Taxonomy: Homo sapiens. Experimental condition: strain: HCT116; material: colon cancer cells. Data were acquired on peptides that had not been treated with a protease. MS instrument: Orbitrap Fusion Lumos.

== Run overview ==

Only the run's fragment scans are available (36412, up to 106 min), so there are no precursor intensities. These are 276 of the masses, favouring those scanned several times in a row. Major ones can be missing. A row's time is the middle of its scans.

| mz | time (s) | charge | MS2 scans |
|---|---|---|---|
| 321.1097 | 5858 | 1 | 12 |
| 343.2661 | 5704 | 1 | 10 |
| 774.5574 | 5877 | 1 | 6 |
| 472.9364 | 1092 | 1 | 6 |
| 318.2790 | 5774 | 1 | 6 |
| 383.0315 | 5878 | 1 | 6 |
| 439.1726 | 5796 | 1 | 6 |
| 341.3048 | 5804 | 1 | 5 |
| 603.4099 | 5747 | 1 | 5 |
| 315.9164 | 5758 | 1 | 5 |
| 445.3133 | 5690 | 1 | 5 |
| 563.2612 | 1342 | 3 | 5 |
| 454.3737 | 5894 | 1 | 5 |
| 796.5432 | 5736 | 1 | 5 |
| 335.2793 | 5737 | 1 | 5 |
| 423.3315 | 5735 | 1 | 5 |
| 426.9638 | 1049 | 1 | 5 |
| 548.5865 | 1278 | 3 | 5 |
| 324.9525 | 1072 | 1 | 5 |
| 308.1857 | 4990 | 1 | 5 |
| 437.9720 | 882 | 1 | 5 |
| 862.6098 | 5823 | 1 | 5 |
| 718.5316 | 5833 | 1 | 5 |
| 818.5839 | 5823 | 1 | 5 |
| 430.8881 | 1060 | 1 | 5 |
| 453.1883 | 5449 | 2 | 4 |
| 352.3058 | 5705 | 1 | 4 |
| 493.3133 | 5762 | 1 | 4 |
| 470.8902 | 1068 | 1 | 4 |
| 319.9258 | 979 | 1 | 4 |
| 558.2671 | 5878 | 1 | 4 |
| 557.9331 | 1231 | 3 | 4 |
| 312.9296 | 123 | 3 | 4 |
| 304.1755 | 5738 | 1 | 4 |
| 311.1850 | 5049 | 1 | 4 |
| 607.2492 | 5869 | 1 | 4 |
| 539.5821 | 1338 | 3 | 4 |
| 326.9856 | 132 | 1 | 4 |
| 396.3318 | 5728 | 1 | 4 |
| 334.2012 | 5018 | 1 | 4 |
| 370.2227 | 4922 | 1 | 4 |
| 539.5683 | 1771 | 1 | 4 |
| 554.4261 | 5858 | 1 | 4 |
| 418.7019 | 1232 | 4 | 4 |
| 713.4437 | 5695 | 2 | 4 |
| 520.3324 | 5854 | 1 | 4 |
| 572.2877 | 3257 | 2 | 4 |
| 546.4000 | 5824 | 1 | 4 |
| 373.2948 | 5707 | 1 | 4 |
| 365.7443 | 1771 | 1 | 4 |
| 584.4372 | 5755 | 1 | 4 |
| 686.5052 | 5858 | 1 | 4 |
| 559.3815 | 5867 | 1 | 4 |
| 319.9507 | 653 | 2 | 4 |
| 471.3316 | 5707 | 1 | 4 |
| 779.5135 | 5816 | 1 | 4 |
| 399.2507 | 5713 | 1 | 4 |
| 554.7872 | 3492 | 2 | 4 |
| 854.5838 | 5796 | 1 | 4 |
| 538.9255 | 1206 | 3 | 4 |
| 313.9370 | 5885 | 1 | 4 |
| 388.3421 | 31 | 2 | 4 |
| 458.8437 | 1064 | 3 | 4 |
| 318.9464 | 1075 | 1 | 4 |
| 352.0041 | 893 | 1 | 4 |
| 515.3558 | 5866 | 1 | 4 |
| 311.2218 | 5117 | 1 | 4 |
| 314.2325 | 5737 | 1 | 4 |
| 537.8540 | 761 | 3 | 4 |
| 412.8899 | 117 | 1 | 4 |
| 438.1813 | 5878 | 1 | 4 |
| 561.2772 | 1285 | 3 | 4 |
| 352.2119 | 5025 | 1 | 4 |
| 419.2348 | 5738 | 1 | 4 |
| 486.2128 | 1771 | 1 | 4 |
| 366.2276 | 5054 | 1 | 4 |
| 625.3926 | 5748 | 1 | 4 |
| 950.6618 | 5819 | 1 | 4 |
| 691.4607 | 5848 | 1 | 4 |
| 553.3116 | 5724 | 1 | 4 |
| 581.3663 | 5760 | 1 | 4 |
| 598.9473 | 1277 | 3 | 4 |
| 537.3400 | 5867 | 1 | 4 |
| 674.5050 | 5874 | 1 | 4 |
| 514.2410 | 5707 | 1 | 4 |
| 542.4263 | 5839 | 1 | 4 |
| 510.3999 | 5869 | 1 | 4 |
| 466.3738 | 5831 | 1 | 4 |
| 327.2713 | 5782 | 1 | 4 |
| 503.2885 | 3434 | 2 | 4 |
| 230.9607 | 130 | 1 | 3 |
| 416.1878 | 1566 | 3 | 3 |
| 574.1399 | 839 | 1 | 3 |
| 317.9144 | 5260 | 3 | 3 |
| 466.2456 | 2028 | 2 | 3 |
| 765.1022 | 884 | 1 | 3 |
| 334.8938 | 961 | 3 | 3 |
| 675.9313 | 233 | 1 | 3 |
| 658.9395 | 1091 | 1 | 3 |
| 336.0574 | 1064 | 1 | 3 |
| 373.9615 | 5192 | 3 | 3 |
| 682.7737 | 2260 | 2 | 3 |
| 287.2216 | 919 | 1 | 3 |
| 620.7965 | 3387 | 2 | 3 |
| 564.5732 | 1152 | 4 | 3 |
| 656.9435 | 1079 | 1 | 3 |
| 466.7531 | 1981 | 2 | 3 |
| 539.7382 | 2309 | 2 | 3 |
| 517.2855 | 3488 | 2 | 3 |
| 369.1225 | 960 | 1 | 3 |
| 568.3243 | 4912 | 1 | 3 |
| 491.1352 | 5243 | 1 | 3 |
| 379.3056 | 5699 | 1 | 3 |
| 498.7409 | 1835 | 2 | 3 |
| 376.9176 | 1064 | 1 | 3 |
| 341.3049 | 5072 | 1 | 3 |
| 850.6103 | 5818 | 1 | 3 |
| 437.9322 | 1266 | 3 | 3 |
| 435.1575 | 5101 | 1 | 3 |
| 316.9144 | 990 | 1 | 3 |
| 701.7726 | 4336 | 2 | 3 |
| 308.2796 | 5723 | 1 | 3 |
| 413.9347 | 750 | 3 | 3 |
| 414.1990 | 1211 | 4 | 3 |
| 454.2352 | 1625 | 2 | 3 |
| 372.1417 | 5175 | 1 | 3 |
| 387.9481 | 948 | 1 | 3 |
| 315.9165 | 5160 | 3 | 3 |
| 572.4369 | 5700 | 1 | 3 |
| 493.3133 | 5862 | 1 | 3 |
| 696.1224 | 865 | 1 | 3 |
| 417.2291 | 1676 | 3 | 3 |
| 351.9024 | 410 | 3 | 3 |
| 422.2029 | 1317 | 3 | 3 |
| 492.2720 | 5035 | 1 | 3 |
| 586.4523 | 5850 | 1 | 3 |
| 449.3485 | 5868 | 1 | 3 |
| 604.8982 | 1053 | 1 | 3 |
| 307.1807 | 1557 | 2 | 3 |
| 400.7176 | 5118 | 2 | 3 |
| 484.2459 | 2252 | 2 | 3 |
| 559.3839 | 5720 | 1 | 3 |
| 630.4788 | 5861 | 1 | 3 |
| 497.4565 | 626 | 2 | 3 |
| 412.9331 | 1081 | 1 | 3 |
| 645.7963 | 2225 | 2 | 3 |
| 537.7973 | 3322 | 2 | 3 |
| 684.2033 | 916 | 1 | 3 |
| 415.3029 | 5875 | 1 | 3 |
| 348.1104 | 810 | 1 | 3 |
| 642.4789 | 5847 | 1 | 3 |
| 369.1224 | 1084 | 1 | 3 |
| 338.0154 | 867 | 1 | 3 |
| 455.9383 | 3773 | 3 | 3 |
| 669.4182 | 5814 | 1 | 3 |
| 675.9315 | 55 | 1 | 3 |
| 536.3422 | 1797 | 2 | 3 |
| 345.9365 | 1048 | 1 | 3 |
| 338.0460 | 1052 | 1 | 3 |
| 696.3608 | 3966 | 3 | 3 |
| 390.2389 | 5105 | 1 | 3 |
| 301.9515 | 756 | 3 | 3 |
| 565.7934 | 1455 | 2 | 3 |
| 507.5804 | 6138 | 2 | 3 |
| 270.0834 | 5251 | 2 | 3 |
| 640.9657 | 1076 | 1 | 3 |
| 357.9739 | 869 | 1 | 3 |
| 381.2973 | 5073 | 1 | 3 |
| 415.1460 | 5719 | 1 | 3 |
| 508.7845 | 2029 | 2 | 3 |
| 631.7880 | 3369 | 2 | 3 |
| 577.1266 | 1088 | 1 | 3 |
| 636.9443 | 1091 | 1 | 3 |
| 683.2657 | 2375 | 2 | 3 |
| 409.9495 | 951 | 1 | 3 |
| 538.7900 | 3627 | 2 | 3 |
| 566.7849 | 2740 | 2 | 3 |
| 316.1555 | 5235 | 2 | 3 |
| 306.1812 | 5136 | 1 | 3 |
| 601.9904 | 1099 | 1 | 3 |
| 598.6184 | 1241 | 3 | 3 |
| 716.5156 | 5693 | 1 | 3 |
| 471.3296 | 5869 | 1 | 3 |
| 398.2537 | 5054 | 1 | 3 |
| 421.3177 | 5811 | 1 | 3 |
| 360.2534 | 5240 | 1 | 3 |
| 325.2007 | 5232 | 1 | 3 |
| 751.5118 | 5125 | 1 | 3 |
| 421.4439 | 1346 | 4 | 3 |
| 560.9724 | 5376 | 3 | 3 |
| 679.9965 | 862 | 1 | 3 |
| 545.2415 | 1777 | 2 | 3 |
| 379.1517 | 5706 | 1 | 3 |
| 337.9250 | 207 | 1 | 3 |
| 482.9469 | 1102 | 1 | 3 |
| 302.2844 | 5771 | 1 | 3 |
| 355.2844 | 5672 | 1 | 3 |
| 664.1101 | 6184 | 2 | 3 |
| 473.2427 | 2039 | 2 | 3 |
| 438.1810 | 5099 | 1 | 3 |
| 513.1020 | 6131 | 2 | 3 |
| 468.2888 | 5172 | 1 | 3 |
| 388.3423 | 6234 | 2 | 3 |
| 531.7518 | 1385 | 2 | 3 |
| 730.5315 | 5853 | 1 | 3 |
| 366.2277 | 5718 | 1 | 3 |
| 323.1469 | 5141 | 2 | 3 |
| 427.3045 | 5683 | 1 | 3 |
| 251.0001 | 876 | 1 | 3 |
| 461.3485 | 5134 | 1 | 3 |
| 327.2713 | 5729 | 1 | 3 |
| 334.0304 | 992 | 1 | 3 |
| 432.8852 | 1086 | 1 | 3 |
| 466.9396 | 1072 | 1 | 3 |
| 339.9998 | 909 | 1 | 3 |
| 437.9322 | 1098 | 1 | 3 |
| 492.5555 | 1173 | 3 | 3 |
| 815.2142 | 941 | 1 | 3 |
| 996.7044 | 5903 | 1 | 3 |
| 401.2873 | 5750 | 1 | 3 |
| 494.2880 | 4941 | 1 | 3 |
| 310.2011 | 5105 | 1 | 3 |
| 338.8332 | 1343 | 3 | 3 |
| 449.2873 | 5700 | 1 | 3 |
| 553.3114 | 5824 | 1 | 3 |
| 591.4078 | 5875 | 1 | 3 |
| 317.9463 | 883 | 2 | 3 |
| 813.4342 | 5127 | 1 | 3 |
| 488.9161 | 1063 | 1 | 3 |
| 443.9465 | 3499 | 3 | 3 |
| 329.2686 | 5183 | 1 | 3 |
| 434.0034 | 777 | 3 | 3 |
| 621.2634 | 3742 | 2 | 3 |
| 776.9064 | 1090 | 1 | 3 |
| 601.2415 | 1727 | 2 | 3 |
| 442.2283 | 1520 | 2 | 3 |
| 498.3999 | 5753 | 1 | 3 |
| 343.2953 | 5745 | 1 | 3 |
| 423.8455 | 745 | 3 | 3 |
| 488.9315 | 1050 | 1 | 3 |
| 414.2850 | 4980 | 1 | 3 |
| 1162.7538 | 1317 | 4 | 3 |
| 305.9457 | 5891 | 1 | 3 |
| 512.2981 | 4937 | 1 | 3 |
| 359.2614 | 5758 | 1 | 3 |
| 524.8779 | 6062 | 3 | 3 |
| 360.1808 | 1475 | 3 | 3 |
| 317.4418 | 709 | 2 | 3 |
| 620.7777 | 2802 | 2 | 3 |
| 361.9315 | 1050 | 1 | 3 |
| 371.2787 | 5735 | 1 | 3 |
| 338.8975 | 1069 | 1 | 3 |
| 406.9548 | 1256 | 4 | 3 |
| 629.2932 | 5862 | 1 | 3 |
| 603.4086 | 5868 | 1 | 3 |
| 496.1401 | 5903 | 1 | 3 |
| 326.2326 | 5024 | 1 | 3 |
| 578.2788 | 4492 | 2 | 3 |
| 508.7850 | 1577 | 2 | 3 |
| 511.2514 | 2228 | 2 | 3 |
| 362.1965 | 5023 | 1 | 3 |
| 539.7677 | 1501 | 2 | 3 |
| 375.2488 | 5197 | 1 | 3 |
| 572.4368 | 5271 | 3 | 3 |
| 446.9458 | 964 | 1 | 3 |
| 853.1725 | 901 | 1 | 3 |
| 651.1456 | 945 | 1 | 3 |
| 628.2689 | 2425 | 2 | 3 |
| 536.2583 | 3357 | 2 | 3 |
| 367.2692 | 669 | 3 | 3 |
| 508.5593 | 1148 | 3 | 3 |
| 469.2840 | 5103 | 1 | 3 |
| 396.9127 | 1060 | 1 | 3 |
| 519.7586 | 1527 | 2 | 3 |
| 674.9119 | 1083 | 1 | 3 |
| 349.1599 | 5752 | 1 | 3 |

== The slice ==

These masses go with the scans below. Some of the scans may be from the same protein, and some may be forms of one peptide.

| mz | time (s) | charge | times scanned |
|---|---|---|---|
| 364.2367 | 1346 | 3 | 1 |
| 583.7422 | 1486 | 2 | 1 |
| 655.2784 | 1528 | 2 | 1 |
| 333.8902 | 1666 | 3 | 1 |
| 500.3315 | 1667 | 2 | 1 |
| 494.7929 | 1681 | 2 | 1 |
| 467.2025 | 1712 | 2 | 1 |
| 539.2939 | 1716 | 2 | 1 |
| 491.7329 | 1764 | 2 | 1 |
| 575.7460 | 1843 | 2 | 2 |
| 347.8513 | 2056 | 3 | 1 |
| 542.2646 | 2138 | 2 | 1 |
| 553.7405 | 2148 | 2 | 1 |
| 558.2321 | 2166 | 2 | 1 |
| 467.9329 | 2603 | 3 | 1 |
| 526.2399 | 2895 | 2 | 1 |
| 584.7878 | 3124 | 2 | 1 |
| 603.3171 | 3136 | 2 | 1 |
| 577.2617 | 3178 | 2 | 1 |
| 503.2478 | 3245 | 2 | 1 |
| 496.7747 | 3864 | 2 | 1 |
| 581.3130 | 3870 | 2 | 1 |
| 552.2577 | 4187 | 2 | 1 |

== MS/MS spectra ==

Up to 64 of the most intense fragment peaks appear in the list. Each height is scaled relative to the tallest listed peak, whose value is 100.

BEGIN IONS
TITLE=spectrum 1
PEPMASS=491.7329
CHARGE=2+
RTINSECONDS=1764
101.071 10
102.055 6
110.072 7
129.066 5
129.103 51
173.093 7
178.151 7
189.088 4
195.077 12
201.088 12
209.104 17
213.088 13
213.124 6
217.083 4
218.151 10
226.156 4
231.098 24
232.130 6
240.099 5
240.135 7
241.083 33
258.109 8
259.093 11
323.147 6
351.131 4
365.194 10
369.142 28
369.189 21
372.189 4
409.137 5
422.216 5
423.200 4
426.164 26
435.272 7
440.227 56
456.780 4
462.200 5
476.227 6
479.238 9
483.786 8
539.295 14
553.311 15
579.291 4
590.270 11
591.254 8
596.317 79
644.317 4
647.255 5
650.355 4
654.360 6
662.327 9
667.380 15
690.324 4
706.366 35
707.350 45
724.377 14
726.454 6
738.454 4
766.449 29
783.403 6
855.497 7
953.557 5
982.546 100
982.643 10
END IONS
Ion assignments: {"y2 +NV": 232.130, "y3 +H": 369.189, "y4 +A": 440.227, "y5 +V": 539.295, "y6 +G": 596.317, "y7 +Q": 724.377, "b2 +EE": 259.093, "y4-H2O": 422.216, "y4-NH3": 423.200, "y6-NH3": 579.291, "y7-NH3": 707.350, "b2-H2O": 241.083, "b3-H2O": 369.142, "b4-H2O": 426.164, "a1": 102.055, "a2": 231.098, "int AH": 209.104, "int EQ-H2O": 240.099, "int EQ": 258.109, "int AHN": 323.147, "int GVAH": 365.194, "imm. Q": 101.071, "imm. H": 110.072}
Peptide call: EEQGVAHNV
Probability: 99%

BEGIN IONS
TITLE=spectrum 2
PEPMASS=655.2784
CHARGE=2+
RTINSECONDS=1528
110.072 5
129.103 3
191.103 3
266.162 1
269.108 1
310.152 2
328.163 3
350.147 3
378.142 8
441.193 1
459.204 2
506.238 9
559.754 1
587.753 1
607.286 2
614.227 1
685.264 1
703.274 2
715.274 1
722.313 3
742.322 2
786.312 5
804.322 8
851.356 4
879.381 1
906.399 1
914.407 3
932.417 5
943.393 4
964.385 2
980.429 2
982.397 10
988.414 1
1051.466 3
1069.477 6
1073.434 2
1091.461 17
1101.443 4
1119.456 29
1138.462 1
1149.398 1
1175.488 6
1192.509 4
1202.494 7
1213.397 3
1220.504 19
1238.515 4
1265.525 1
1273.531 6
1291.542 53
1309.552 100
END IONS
Ion assignments: {"y2 +TA": 191.103, "y3 +H": 328.163, "y4 +M": 459.204, "y6 +DE": 703.274, "y7 +T": 804.322, "y8 +K": 932.417, "y9 +H": 1069.477, "b3 +(-17.03)-QEH": 378.142, "b4 +K": 506.238, "b5 +T": 607.286, "b6 +D": 722.313, "b7 +E": 851.356, "b8 +M": 982.397, "b9 +H": 1119.456, "b10 +T": 1220.504, "y3-H2O": 310.152, "y4-H2O": 441.193, "y6-H2O": 685.264, "y7-H2O": 786.312, "y8-H2O": 914.407, "y9-H2O": 1051.466, "b8-H2O": 964.385, "b9-H2O": 1101.443, "b10-H2O": 1202.494, "a3": 350.147, "a9": 1091.461, "a10": 1192.509, "parent": 1309.552, "int HK": 266.162, "int MH": 269.108, "imm. H": 110.072}
Peptide call: (-17.03)-QEHKTDEMHTA
Probability: 99%

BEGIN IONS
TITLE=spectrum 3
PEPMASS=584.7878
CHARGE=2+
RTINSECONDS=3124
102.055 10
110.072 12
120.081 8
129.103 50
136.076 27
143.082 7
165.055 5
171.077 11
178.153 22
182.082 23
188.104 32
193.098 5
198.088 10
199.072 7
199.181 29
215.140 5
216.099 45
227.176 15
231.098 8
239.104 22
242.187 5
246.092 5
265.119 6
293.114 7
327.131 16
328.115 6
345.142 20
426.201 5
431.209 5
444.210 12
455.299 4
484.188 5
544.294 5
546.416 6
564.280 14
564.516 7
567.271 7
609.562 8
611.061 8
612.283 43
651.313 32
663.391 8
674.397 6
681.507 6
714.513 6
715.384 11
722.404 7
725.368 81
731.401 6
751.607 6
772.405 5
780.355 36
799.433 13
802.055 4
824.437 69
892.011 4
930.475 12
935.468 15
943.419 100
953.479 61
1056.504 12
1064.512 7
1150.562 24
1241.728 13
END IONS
Ion assignments: {"y1 +Y": 182.082, "y2 +G": 239.104, "y4 +NM": 484.188, "y5 +K": 612.283, "y6 +L": 725.368, "y7 +V": 824.437, "y8 +E": 953.479, "b2 +NT": 216.099, "b3 +E": 345.142, "b4 +V": 444.210, "b7 +LKN": 799.433, "b8 +M": 930.475, "y8-H2O": 935.468, "b2-H2O": 198.088, "b2-NH3": 199.072, "b3-H2O": 327.131, "b3-NH3": 328.115, "b4-H2O": 426.201, "a2": 188.104, "int TE": 231.098, "int LK": 242.187, "int NM": 246.092, "int KNMG": 431.209, "int VLKN": 455.299, "imm. E": 102.055, "imm. Y": 136.076}
Peptide call: NTEVLKNMGY
Probability: 99%
Probably co-isolated: LLYESPERY (2+, m/z 585.30): b2 227.176, y4 564.280, y5 651.313, y6 780.355, y7 943.419, y8 1056.504

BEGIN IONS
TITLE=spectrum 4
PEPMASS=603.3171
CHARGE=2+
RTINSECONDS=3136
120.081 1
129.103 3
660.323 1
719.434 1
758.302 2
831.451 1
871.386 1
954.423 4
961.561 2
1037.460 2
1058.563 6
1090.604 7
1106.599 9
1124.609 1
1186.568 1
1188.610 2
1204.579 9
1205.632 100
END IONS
Ion assignments: {"y6": 719.434, "y8 +LE": 961.561, "y9 +E": 1090.604, "y7-NH3": 831.451, "parent": 1205.632, "imm. F": 120.081}
Peptide call: DELEGRRIAF
Probability: 90%

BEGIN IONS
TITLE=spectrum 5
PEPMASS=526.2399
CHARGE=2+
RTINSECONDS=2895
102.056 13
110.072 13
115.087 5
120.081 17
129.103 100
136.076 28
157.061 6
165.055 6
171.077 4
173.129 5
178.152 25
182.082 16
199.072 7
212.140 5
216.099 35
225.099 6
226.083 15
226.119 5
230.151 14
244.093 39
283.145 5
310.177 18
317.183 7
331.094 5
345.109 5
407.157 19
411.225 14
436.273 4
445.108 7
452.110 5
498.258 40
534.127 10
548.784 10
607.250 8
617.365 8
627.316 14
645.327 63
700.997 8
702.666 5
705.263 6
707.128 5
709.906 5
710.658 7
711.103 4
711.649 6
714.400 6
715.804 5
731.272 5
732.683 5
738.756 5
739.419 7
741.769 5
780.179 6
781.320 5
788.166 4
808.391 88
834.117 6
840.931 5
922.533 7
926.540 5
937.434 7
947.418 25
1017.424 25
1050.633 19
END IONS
Ion assignments: {"y1 +Y": 182.082, "y2 +K": 310.177, "y3 +T": 411.225, "y4 +S": 498.258, "y5 +F": 645.327, "y6 +Y": 808.391, "y7 +E": 937.434, "b2 +NE": 244.093, "b3 +Y": 407.157, "y5-H2O": 627.316, "b2-H2O": 226.083, "a2": 216.099, "int TK-H2O": 212.140, "int TK": 230.151, "int STK": 317.183, "imm. E": 102.056, "imm. F": 120.081, "imm. Y": 136.076}
Peptide call: NEYFSTKY
Probability: 99%

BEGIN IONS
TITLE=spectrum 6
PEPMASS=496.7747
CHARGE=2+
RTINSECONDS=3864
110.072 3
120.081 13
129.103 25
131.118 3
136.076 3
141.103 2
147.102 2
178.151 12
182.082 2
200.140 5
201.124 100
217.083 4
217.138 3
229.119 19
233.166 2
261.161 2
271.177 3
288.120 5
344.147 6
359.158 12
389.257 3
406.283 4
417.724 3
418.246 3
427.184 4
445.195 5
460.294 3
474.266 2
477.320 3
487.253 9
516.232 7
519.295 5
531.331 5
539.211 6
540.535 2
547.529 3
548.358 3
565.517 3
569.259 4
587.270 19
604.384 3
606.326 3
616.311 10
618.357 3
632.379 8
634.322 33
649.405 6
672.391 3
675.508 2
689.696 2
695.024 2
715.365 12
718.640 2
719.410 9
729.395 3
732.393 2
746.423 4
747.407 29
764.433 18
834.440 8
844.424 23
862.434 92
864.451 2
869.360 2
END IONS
Ion assignments: {"y1 +I-(-0.98)": 131.118, "y3 +KF": 406.283, "y4 +A": 477.320, "y5 +A": 548.358, "y6 +T": 649.405, "y7 +D": 764.433, "b2 +DI": 229.119, "b3 +D": 344.147, "b4 +T": 445.195, "b5 +A": 516.232, "b6 +A": 587.270, "b7 +K": 715.365, "b8 +F": 862.434, "y3-NH3": 389.257, "y4-NH3": 460.294, "y5-NH3": 531.331, "y6-NH3": 632.379, "y7-H2O": 746.423, "y7-NH3": 747.407, "b4-H2O": 427.184, "b6-H2O": 569.259, "b8-H2O": 844.424, "a2": 201.124, "a8": 834.440, "int AK": 200.140, "int DT": 217.083, "int AAK": 271.177, "int DTA": 288.120, "int DTAA": 359.158, "int AAKF": 418.246, "imm. F": 120.081}
Peptide call: DIDTAAKFI-(-0.98)
Probability: 99%

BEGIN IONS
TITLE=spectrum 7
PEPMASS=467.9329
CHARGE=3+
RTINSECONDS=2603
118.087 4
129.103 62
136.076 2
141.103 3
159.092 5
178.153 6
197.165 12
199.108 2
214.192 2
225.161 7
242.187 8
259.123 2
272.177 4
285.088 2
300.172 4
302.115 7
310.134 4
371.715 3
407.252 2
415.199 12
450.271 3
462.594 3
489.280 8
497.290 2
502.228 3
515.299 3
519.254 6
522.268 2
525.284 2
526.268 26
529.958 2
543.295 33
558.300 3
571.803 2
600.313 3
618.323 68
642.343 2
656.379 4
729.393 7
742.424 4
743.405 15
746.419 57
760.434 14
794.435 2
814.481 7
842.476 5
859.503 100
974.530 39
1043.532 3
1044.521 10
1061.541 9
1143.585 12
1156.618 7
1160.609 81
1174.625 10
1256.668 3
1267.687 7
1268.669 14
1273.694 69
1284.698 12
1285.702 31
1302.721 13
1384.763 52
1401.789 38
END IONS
Ion assignments: {"y1 +V": 118.087, "y4 +RTN": 489.280, "y5 +E": 618.323, "y6 +K": 746.419, "y7 +L": 859.503, "y8 +D": 974.530, "y9 +W": 1160.609, "y10 +I": 1273.694, "b2 +KI": 242.187, "b4 +WD": 543.295, "b5 +L": 656.379, "y5-H2O": 600.313, "y6-NH3": 729.393, "y7-NH3": 842.476, "y9-NH3": 1143.585, "y9-H2O 2+": 571.803, "y10-NH3": 1256.668, "b2-NH3": 225.161, "b4-H2O": 525.284, "b4-NH3": 526.268, "b10-NH3": 1267.687, "a2": 214.192, "a4": 515.299, "parent": 1401.789, "int IW-CO": 272.177, "int IW": 300.172, "int WD": 302.115, "int IWD": 415.199, "imm. W": 159.092}
Peptide call: KIWDLKERTNV
Probability: 99%

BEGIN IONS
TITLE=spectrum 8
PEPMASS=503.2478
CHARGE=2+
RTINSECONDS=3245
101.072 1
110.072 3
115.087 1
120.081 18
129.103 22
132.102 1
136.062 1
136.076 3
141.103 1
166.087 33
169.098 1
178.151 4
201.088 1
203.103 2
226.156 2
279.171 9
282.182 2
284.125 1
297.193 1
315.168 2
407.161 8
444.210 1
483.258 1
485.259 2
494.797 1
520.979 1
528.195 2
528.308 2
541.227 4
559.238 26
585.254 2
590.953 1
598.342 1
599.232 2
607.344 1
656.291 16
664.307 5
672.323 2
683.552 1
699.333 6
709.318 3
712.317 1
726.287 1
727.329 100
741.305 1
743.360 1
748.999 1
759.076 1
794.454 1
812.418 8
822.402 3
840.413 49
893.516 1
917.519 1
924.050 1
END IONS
Ion assignments: {"y1 +F": 166.087, "y2 +L": 279.171, "b3 +KAD": 315.168, "b4 +E": 444.210, "b5 +D": 559.238, "b6 +P": 656.291, "b7 +A": 727.329, "b8 +L": 840.413, "b5-H2O": 541.227, "b7-H2O": 709.318, "b8-H2O": 822.402, "a7": 699.333, "a8": 812.418, "int PA-CO": 141.103, "int PA": 169.098, "int PAL": 282.182, "int DPA": 284.125, "imm. F": 120.081}
Peptide call: KADEDPALF
Probability: 99%

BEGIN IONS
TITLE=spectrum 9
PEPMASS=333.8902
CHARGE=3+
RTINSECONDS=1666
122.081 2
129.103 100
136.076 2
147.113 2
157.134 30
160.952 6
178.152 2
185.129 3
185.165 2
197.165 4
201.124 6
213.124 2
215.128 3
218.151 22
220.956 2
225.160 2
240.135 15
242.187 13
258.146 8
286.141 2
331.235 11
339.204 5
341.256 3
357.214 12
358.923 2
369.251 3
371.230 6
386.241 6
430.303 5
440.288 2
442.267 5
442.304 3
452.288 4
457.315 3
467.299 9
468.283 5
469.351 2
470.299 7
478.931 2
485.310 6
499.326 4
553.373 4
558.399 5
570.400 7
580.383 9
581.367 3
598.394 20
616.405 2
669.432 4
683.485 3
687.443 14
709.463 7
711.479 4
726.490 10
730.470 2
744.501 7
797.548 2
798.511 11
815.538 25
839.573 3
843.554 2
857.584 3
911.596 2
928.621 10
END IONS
Ion assignments: {"y2 +KA": 218.151, "y3 +I": 331.235, "y4 +V": 430.303, "y5 +K": 558.399, "y6 +E": 687.443, "y7 +K": 815.538, "y8 +L": 928.621, "b2 +AL": 185.129, "b4 +KE": 442.267, "b6 +KV": 669.432, "y2-NH3": 201.124, "y7-NH3": 798.511, "y8-NH3": 911.596, "b4-NH3 2+": 213.124, "a2": 157.134, "int EKV-H2O": 339.204, "int KVI": 341.256, "int EKV": 357.214, "int LKE": 371.230, "int KEK": 386.241, "int KVIK": 469.351, "int EKVI": 470.299, "int KEKV": 485.310, "int LKEK": 499.326}
Peptide call: ALKEKVIKA
Probability: 99%

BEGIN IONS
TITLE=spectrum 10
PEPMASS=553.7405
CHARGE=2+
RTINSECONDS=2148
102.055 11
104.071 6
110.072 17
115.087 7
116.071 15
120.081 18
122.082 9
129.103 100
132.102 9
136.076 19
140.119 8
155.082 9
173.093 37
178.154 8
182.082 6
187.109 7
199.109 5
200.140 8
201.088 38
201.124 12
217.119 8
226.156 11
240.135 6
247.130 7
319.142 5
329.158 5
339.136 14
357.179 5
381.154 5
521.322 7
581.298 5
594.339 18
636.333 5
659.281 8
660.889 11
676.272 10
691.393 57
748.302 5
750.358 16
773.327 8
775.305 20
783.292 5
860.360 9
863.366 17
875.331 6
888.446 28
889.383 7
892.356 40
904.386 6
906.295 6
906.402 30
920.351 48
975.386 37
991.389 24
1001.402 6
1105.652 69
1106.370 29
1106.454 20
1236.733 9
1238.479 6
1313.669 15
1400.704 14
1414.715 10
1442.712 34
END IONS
Ion assignments: {"y1 +L": 132.102, "y2 +D": 247.130, "y8": 906.402, "b2 +AE": 201.088, "b6": 659.281, "b7 +N": 773.327, "b8 +S": 860.360, "b9 +D": 975.386, "a2": 173.093, "imm. E": 102.055, "imm. H": 110.072, "imm. Y": 136.076}
Peptide call: AEASHYNSDL
Probability: 99%

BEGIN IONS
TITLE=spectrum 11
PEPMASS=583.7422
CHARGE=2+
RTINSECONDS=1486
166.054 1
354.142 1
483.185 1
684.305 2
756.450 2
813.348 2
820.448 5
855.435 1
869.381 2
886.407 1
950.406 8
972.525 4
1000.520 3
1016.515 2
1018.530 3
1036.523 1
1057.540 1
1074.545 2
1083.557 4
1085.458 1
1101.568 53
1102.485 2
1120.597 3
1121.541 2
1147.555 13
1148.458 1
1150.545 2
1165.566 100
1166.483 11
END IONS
Ion assignments: {"y1 +M(+15.99)": 166.054, "y5": 684.305, "y6 +E": 813.348, "y7 +H": 950.406, "b3 +SEH": 354.142, "b4 +E": 483.185, "y7-CH4SO": 886.407, "b7-H2O": 869.381, "parent": 1166.483}
Peptide call: SEHEFKENM(+15.99)
Probability: 90%

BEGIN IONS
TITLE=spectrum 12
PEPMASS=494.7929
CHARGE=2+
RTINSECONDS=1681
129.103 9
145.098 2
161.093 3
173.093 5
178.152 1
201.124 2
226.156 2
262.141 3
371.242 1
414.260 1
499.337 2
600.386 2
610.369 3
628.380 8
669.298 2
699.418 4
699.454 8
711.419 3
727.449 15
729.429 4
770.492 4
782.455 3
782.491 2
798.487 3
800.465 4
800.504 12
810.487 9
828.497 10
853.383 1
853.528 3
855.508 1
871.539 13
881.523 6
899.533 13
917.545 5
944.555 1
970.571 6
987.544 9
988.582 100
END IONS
Ion assignments: {"y2 +AA": 161.093, "y3 +T": 262.141, "b3 +RLT": 371.242, "b4 +K": 499.337, "b5 +E": 628.380, "b6 +V": 727.449, "b7 +T": 828.497, "b8 +A": 899.533, "b5-H2O": 610.369, "b7-H2O": 810.487, "b8-H2O": 881.523, "a5": 600.386, "a6": 699.454, "a7": 800.504, "a8": 871.539, "parent": 988.582}
Peptide call: RLTKEVTAA
Probability: 99%

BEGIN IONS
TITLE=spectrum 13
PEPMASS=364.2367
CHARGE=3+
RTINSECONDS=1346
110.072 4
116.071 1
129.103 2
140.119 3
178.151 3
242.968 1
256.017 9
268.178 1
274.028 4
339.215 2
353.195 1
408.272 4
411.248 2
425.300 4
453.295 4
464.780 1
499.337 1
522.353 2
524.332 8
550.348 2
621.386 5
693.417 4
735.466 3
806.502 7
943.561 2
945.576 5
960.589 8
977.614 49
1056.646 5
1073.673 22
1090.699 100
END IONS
Ion assignments: {"y6": 735.466, "y7 +A": 806.502, "b4": 453.295, "b5 +P": 550.348, "y4-NH3": 524.332, "y5-NH3": 621.386, "y8-NH3": 945.576, "b2-NH3": 268.178, "b3-NH3": 339.215, "a4": 425.300, "a5": 522.353, "parent": 1090.699}
Peptide call: KRAPPPRRL
Probability: 90%

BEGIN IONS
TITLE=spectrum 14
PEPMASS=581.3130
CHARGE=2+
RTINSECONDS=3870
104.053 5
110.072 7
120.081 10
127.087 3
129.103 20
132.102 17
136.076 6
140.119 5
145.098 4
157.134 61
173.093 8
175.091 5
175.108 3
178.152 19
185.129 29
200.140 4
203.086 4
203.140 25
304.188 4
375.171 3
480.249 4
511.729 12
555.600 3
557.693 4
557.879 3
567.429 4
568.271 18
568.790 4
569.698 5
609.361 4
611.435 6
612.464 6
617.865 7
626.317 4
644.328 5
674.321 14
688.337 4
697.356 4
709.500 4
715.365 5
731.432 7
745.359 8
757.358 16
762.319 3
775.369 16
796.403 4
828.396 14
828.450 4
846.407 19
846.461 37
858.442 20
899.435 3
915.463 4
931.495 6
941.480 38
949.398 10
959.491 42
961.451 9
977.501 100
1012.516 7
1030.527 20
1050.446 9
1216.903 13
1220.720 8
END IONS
Ion assignments: {"y1 +L": 132.102, "y2 +A": 203.140, "y3 +T": 304.188, "y7": 731.432, "y8 +D": 846.461, "y9 +M": 977.501, "b2 +AL": 185.129, "b6": 688.337, "b7 +G": 745.359, "b8 +L": 858.442, "b9 +T": 959.491, "b9 2+": 480.249, "b10 +A": 1030.527, "y8-H2O": 828.450, "b9-H2O": 941.480, "b10-H2O": 1012.516, "a2": 157.134, "a9": 931.495, "int TA-CO": 145.098, "int TA": 173.093, "int MDK": 375.171, "imm. M": 104.053}
Peptide call: ALMDKEGLTAL
Probability: 99%

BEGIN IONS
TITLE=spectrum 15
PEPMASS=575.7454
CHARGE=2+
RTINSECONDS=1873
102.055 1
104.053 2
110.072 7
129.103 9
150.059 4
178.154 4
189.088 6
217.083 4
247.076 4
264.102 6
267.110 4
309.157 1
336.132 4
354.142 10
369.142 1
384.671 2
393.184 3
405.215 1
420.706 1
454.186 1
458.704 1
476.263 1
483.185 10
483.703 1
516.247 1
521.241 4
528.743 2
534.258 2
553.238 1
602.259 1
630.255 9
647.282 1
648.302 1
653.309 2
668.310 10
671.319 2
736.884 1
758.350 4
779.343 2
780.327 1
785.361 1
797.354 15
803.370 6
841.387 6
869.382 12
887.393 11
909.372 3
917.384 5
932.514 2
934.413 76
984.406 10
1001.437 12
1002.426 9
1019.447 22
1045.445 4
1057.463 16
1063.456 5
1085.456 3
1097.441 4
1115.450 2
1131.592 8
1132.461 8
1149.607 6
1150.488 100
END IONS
Relative to scan 11, the neutral mass is about 15.99 Da lighter. The peaks in common include that scan's b3 and b4. Moved by the same mass: that scan's y1 to 150.059, y5 to 668.310, y6 to 797.354, y7 to 934.413.
Ion assignments: {"y1 +M": 150.059, "y2 +N": 264.102, "y4 +KE": 521.241, "y5 +F": 668.310, "y6 +E": 797.354, "y7 +H": 934.413, "y8 +E": 1063.456, "b2 +SE": 217.083, "b3 +H": 354.142, "b4 +E": 483.185, "b5 +F": 630.255, "b6 +K": 758.350, "b7 +E": 887.393, "b8 +N": 1001.437, "y2-NH3": 247.076, "y6-H2O": 779.343, "y6-NH3": 780.327, "y7-NH3": 917.384, "y7-H2O 2+": 458.704, "y8-H2O": 1045.445, "b3-H2O": 336.132, "b7-H2O": 869.382, "b8-NH3": 984.406, "a2": 189.088, "a5": 602.259, "parent": 1150.488, "int EH": 267.110, "int EFK": 405.215, "int EFKE": 534.258, "imm. E": 102.055, "imm. M": 104.053, "imm. H": 110.072}
Peptide call: SEHEFKENM
Probability: 99%

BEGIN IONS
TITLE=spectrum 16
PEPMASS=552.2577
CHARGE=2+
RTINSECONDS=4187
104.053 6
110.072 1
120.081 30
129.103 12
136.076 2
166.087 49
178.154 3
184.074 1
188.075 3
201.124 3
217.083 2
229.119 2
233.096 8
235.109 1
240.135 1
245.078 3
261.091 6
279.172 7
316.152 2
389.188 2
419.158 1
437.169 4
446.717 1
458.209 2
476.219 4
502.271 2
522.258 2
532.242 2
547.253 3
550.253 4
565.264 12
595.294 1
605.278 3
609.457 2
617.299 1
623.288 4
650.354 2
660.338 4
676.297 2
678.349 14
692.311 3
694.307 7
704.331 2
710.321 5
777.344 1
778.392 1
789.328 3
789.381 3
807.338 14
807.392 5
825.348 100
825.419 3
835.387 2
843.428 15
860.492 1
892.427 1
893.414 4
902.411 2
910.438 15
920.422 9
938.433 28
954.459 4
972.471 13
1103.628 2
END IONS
Ion assignments: {"y1 +F": 166.087, "y2 +L": 279.172, "y7": 843.428, "y8 +E": 972.471, "b2 +ME": 261.091, "b3 +K": 389.188, "b4 +S": 476.219, "b5 +F": 623.288, "b6 +S": 710.321, "b7 +D": 825.348, "b8 +L": 938.433, "y7-H2O": 825.419, "y8-H2O": 954.459, "b4-H2O": 458.209, "b5-H2O": 605.278, "b6-H2O": 692.311, "b7-H2O": 807.338, "b8-H2O": 920.422, "a2": 233.096, "a5": 595.294, "a8": 910.438, "int DL-CO": 201.124, "int DL": 229.119, "int SF": 235.109, "int SDL": 316.152, "int SFSD": 437.169, "imm. M": 104.053, "imm. F": 120.081}
Peptide call: MEKSFSDLF
Probability: 99%

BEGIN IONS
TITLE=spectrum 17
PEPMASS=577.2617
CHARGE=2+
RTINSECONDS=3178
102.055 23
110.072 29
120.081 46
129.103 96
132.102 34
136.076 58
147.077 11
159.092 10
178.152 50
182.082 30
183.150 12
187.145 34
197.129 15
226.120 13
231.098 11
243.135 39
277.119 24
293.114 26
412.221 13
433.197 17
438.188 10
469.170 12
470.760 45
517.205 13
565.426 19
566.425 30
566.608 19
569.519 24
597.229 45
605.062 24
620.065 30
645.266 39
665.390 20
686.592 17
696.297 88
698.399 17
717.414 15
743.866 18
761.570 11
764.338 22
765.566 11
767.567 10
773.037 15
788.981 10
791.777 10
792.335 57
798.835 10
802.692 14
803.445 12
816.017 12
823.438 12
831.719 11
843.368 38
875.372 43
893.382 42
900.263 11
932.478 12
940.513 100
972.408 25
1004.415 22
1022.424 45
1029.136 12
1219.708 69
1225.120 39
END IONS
Ion assignments: {"y1 +L": 132.102, "b4": 517.205, "b5 +Q": 645.266, "b6 +F": 792.335, "b7 +T": 893.382, "b8 +E": 1022.424, "y2-H2O": 243.135, "b7-H2O": 875.372, "b7-H2O 2+": 438.188, "b8-H2O": 1004.415, "a6": 764.338, "imm. E": 102.055, "imm. H": 110.072, "imm. F": 120.081, "imm. Y": 136.076}
Peptide call: YTDHQFTEL
Probability: 98%

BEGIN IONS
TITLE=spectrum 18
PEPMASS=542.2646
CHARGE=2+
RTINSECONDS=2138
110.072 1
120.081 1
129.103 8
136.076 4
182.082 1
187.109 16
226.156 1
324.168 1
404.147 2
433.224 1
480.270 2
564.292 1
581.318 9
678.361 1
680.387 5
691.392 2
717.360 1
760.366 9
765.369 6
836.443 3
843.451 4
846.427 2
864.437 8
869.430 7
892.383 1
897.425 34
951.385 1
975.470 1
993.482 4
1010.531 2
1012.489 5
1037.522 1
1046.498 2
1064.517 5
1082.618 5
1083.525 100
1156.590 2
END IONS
Ion assignments: {"y2 +PA": 187.109, "y3 +H": 324.168, "y4 +R": 480.270, "y5 +T": 581.318, "y6 +V": 680.387, "y7 +Y": 843.451, "b3 +(-17.03)-QEY": 404.147, "b6 +VTR": 760.366, "b7 +H": 897.425, "y5-NH3": 564.292, "a7": 869.430, "parent": 1083.525, "imm. H": 110.072, "imm. Y": 136.076}
Peptide call: (-17.03)-QEYVTRHPA
Probability: 99%

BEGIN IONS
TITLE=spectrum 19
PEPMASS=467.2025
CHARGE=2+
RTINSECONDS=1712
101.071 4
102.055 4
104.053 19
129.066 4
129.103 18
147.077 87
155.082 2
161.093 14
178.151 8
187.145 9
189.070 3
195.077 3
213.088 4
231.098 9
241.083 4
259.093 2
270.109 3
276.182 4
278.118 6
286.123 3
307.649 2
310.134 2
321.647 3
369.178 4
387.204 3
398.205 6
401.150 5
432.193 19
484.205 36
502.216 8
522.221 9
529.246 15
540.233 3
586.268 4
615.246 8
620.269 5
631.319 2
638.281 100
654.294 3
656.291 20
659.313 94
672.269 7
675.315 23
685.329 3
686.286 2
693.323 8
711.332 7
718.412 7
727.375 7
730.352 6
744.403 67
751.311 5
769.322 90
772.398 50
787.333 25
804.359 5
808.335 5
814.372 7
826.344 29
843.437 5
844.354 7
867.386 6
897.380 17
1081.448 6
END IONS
Ion assignments: {"y2 +GA": 147.077, "y3 +M": 278.118, "y5 +PG": 432.193, "y7 +KD": 675.315, "y8 +E": 804.359, "b2 +EE": 259.093, "b4 +KD": 502.216, "b6 +PG": 656.291, "b7 +M": 787.333, "b8 +G": 844.354, "y2-H2O": 129.066, "b2-H2O": 241.083, "b3-H2O": 369.178, "b4-H2O": 484.205, "b6-H2O": 638.281, "b7-H2O": 769.322, "b8-H2O": 826.344, "a1": 102.055, "a2": 231.098, "int PG": 155.082, "int GM": 189.070, "int DP": 213.088, "int DPG": 270.109, "int PGM": 286.123, "int KDPG": 398.205, "int DPGM": 401.150, "imm. M": 104.053}
Peptide call: EEKDPGMGA
Probability: 99%

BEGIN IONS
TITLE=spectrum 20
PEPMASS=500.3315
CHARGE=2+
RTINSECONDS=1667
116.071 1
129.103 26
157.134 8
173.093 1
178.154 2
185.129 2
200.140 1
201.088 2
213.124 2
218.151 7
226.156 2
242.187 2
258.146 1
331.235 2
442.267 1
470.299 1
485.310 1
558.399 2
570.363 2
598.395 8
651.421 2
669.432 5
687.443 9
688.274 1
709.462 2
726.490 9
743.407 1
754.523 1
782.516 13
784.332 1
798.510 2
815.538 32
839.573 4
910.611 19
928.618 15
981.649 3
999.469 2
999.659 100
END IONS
Same neutral mass as scan 9, at another charge and at about the same time. Shared peaks include scan 9's b4, b6, y2, y3, y5, y6, y7 and y8.
Ion assignments: {"y2 +KA": 218.151, "y3 +I": 331.235, "y5 +KV": 558.399, "y6 +E": 687.443, "y7 +K": 815.538, "y8 +L": 928.618, "b2 +AL": 185.129, "b4 +KE": 442.267, "b5 +K": 570.363, "b6 +V": 669.432, "b7 +I": 782.516, "b8 +K": 910.611, "y2-H2O": 200.140, "y7-NH3": 798.510, "b4-NH3 2+": 213.124, "b6-H2O": 651.421, "a2": 157.134, "a7": 754.523, "parent": 999.659, "int LK": 242.187, "int KE": 258.146, "int EKVI": 470.299, "int KEKV": 485.310}
Peptide call: ALKEKVIKA
Probability: 99%

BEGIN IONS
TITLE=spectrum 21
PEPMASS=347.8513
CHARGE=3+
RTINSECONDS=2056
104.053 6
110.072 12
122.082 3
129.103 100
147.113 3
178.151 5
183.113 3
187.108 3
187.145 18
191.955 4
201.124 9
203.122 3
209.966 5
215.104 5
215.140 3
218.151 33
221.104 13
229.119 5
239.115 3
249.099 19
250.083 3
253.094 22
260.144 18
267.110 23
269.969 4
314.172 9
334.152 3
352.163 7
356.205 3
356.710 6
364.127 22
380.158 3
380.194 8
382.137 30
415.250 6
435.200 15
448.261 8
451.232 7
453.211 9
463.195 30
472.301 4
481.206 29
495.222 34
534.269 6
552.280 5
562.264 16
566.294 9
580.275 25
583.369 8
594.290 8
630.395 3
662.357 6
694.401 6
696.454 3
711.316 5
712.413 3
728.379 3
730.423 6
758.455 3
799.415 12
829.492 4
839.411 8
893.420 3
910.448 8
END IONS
Ion assignments: {"y2 +KA": 218.151, "y4 +VM": 448.261, "y6 +DV": 662.357, "y7 +H": 799.415, "b3 +IEH": 380.194, "b4 +D": 495.222, "b5 +V": 594.290, "y2-NH3": 201.124, "y8-H2O": 910.448, "a2": 215.140, "a5": 566.294, "int DVV": 314.172, "int HDV": 352.163, "int EHD-H2O": 364.127, "int EHD": 382.137, "int HDVV": 451.232, "int EHDV": 481.206, "imm. M": 104.053, "imm. H": 110.072}
Peptide call: IEHDVVMKA
Probability: 99%

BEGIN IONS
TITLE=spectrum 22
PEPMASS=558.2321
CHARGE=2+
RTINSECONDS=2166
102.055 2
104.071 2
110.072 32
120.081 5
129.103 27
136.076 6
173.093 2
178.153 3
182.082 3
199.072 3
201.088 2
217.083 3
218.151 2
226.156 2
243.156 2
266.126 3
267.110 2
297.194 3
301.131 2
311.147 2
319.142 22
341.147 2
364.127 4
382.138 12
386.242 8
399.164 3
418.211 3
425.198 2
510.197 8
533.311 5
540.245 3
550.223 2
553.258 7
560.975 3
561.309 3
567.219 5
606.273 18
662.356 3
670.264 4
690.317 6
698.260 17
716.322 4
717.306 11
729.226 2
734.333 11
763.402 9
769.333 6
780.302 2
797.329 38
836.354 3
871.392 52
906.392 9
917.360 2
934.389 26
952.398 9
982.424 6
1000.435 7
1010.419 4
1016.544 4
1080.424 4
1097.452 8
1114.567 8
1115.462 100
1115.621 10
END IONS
Ion assignments: {"y1 +Y": 182.082, "y2 +H": 319.142, "y3 +V": 418.211, "y5 +GM": 606.273, "y6 +Q": 734.333, "y7 +H": 871.392, "y8 +E": 1000.435, "b3 +DEH": 382.138, "b4 +Q": 510.197, "b5 +G": 567.219, "b6 +M": 698.260, "b7 +V": 797.329, "b7 2+": 399.164, "b8 +H": 934.389, "y2-H2O": 301.131, "y6-NH3": 717.306, "y8-H2O": 982.424, "b3-H2O": 364.127, "b7-NH3": 780.302, "b8-NH3": 917.360, "a2": 217.083, "a6": 670.264, "a7": 769.333, "a8": 906.392, "parent": 1115.462, "int HQ": 266.126, "int EH": 267.110, "int GMVH": 425.198, "imm. E": 102.055, "imm. H": 110.072, "imm. Y": 136.076}
Peptide call: DEHQGMVHY
Probability: 99%

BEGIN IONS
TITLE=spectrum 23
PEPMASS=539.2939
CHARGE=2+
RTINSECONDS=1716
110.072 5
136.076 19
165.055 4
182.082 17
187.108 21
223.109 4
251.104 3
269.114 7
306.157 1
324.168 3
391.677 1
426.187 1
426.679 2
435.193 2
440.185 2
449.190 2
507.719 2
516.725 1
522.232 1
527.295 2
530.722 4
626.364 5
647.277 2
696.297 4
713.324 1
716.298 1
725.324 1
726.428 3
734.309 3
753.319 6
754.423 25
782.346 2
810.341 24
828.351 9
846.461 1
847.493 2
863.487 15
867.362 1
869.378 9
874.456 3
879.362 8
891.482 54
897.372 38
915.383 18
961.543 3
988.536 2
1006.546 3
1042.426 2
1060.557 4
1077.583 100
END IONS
Ion assignments: {"y2 +PA": 187.108, "y3 +H": 324.168, "b4": 527.295, "b5 +V": 626.364, "b6 +Q": 754.423, "b7 +H": 891.482, "b8 +P": 988.536, "y3-H2O": 306.157, "b7-NH3": 874.456, "a6": 726.428, "a7": 863.487, "parent": 1077.583, "imm. H": 110.072}
Peptide call: REIQVQHPA
Probability: 99%
Probably co-isolated: YSDRSSGGSY (2+, m/z 539.73): y1 182.082, b2 251.104, y2 269.114, b4 522.232, b6 696.297, y7 713.324, b7 753.319, b8 810.341, y8 828.351, b9 897.372, y9 915.383

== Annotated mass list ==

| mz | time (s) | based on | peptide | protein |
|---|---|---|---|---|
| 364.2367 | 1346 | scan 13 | KRAPPPRRL | TACC3 |
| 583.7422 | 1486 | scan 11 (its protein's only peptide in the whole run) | SEHEFKENM(+15.99) | SFMBT1 (rests on one peptide) |
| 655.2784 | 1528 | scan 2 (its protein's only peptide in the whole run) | (-17.03)-QEHKTDEMHTA | ANKHD1 (or a close relative) (rests on one peptide) |
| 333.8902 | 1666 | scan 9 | ALKEKVIKA | MAT2A |
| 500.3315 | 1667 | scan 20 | ALKEKVIKA | MAT2A |
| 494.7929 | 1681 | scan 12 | RLTKEVTAA | PRPF19 |
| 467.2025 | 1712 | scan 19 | EEKDPGMGA | HSPD1 |
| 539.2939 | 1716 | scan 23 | REIQVQHPA | CCT3 |
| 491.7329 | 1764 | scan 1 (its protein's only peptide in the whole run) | EEQGVAHNV | NUB1 (rests on one peptide) |
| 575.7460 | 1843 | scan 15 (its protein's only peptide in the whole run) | SEHEFKENM | SFMBT1 (rests on one peptide) |
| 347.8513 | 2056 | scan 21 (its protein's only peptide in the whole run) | IEHDVVMKA | C19orf53 (rests on one peptide) |
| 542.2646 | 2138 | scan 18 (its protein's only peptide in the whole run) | (-17.03)-QEYVTRHPA | PEX16 (rests on one peptide) |
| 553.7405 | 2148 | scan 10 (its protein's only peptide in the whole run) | AEASHYNSDL | RHOBTB3 (rests on one peptide) |
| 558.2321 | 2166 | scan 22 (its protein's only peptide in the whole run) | DEHQGMVHY | ABCA3 (rests on one peptide) |
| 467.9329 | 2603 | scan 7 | KIWDLKERTNV | PRPF19 |
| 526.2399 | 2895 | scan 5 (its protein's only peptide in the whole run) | NEYFSTKY | ARL14EPL (rests on one peptide) |
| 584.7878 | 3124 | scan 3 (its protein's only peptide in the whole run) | NTEVLKNMGY | CHMP4B (rests on one peptide) |
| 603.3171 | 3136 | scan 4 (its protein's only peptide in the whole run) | DELEGRRIAF | OGFOD1 (rests on one peptide) |
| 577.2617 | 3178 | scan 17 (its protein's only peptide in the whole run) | YTDHQFTEL | CS (rests on one peptide) |
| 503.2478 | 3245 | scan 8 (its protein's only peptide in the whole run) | KADEDPALF | PITPNB (rests on one peptide) |
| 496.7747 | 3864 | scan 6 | DIDTAAKFI-(-0.98) | ATP5MC1 (or a close relative) |
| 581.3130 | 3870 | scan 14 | ALMDKEGLTAL | TANC2 |
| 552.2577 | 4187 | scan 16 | MEKSFSDLF | TACC3 |

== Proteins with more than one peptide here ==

- Scans 7 and 12: 2 peptides of Pre-mRNA-processing factor 19 (PRPF19, Q9UMS4). These scans cover residues 119-127 and 375-385 of its 504 residues.
- Scans 13 and 16: 2 peptides of Transforming acidic coiled-coil-containing protein 3 (TACC3, Q9Y6A5). These scans cover residues 349-357 and 718-726 of its 838 residues.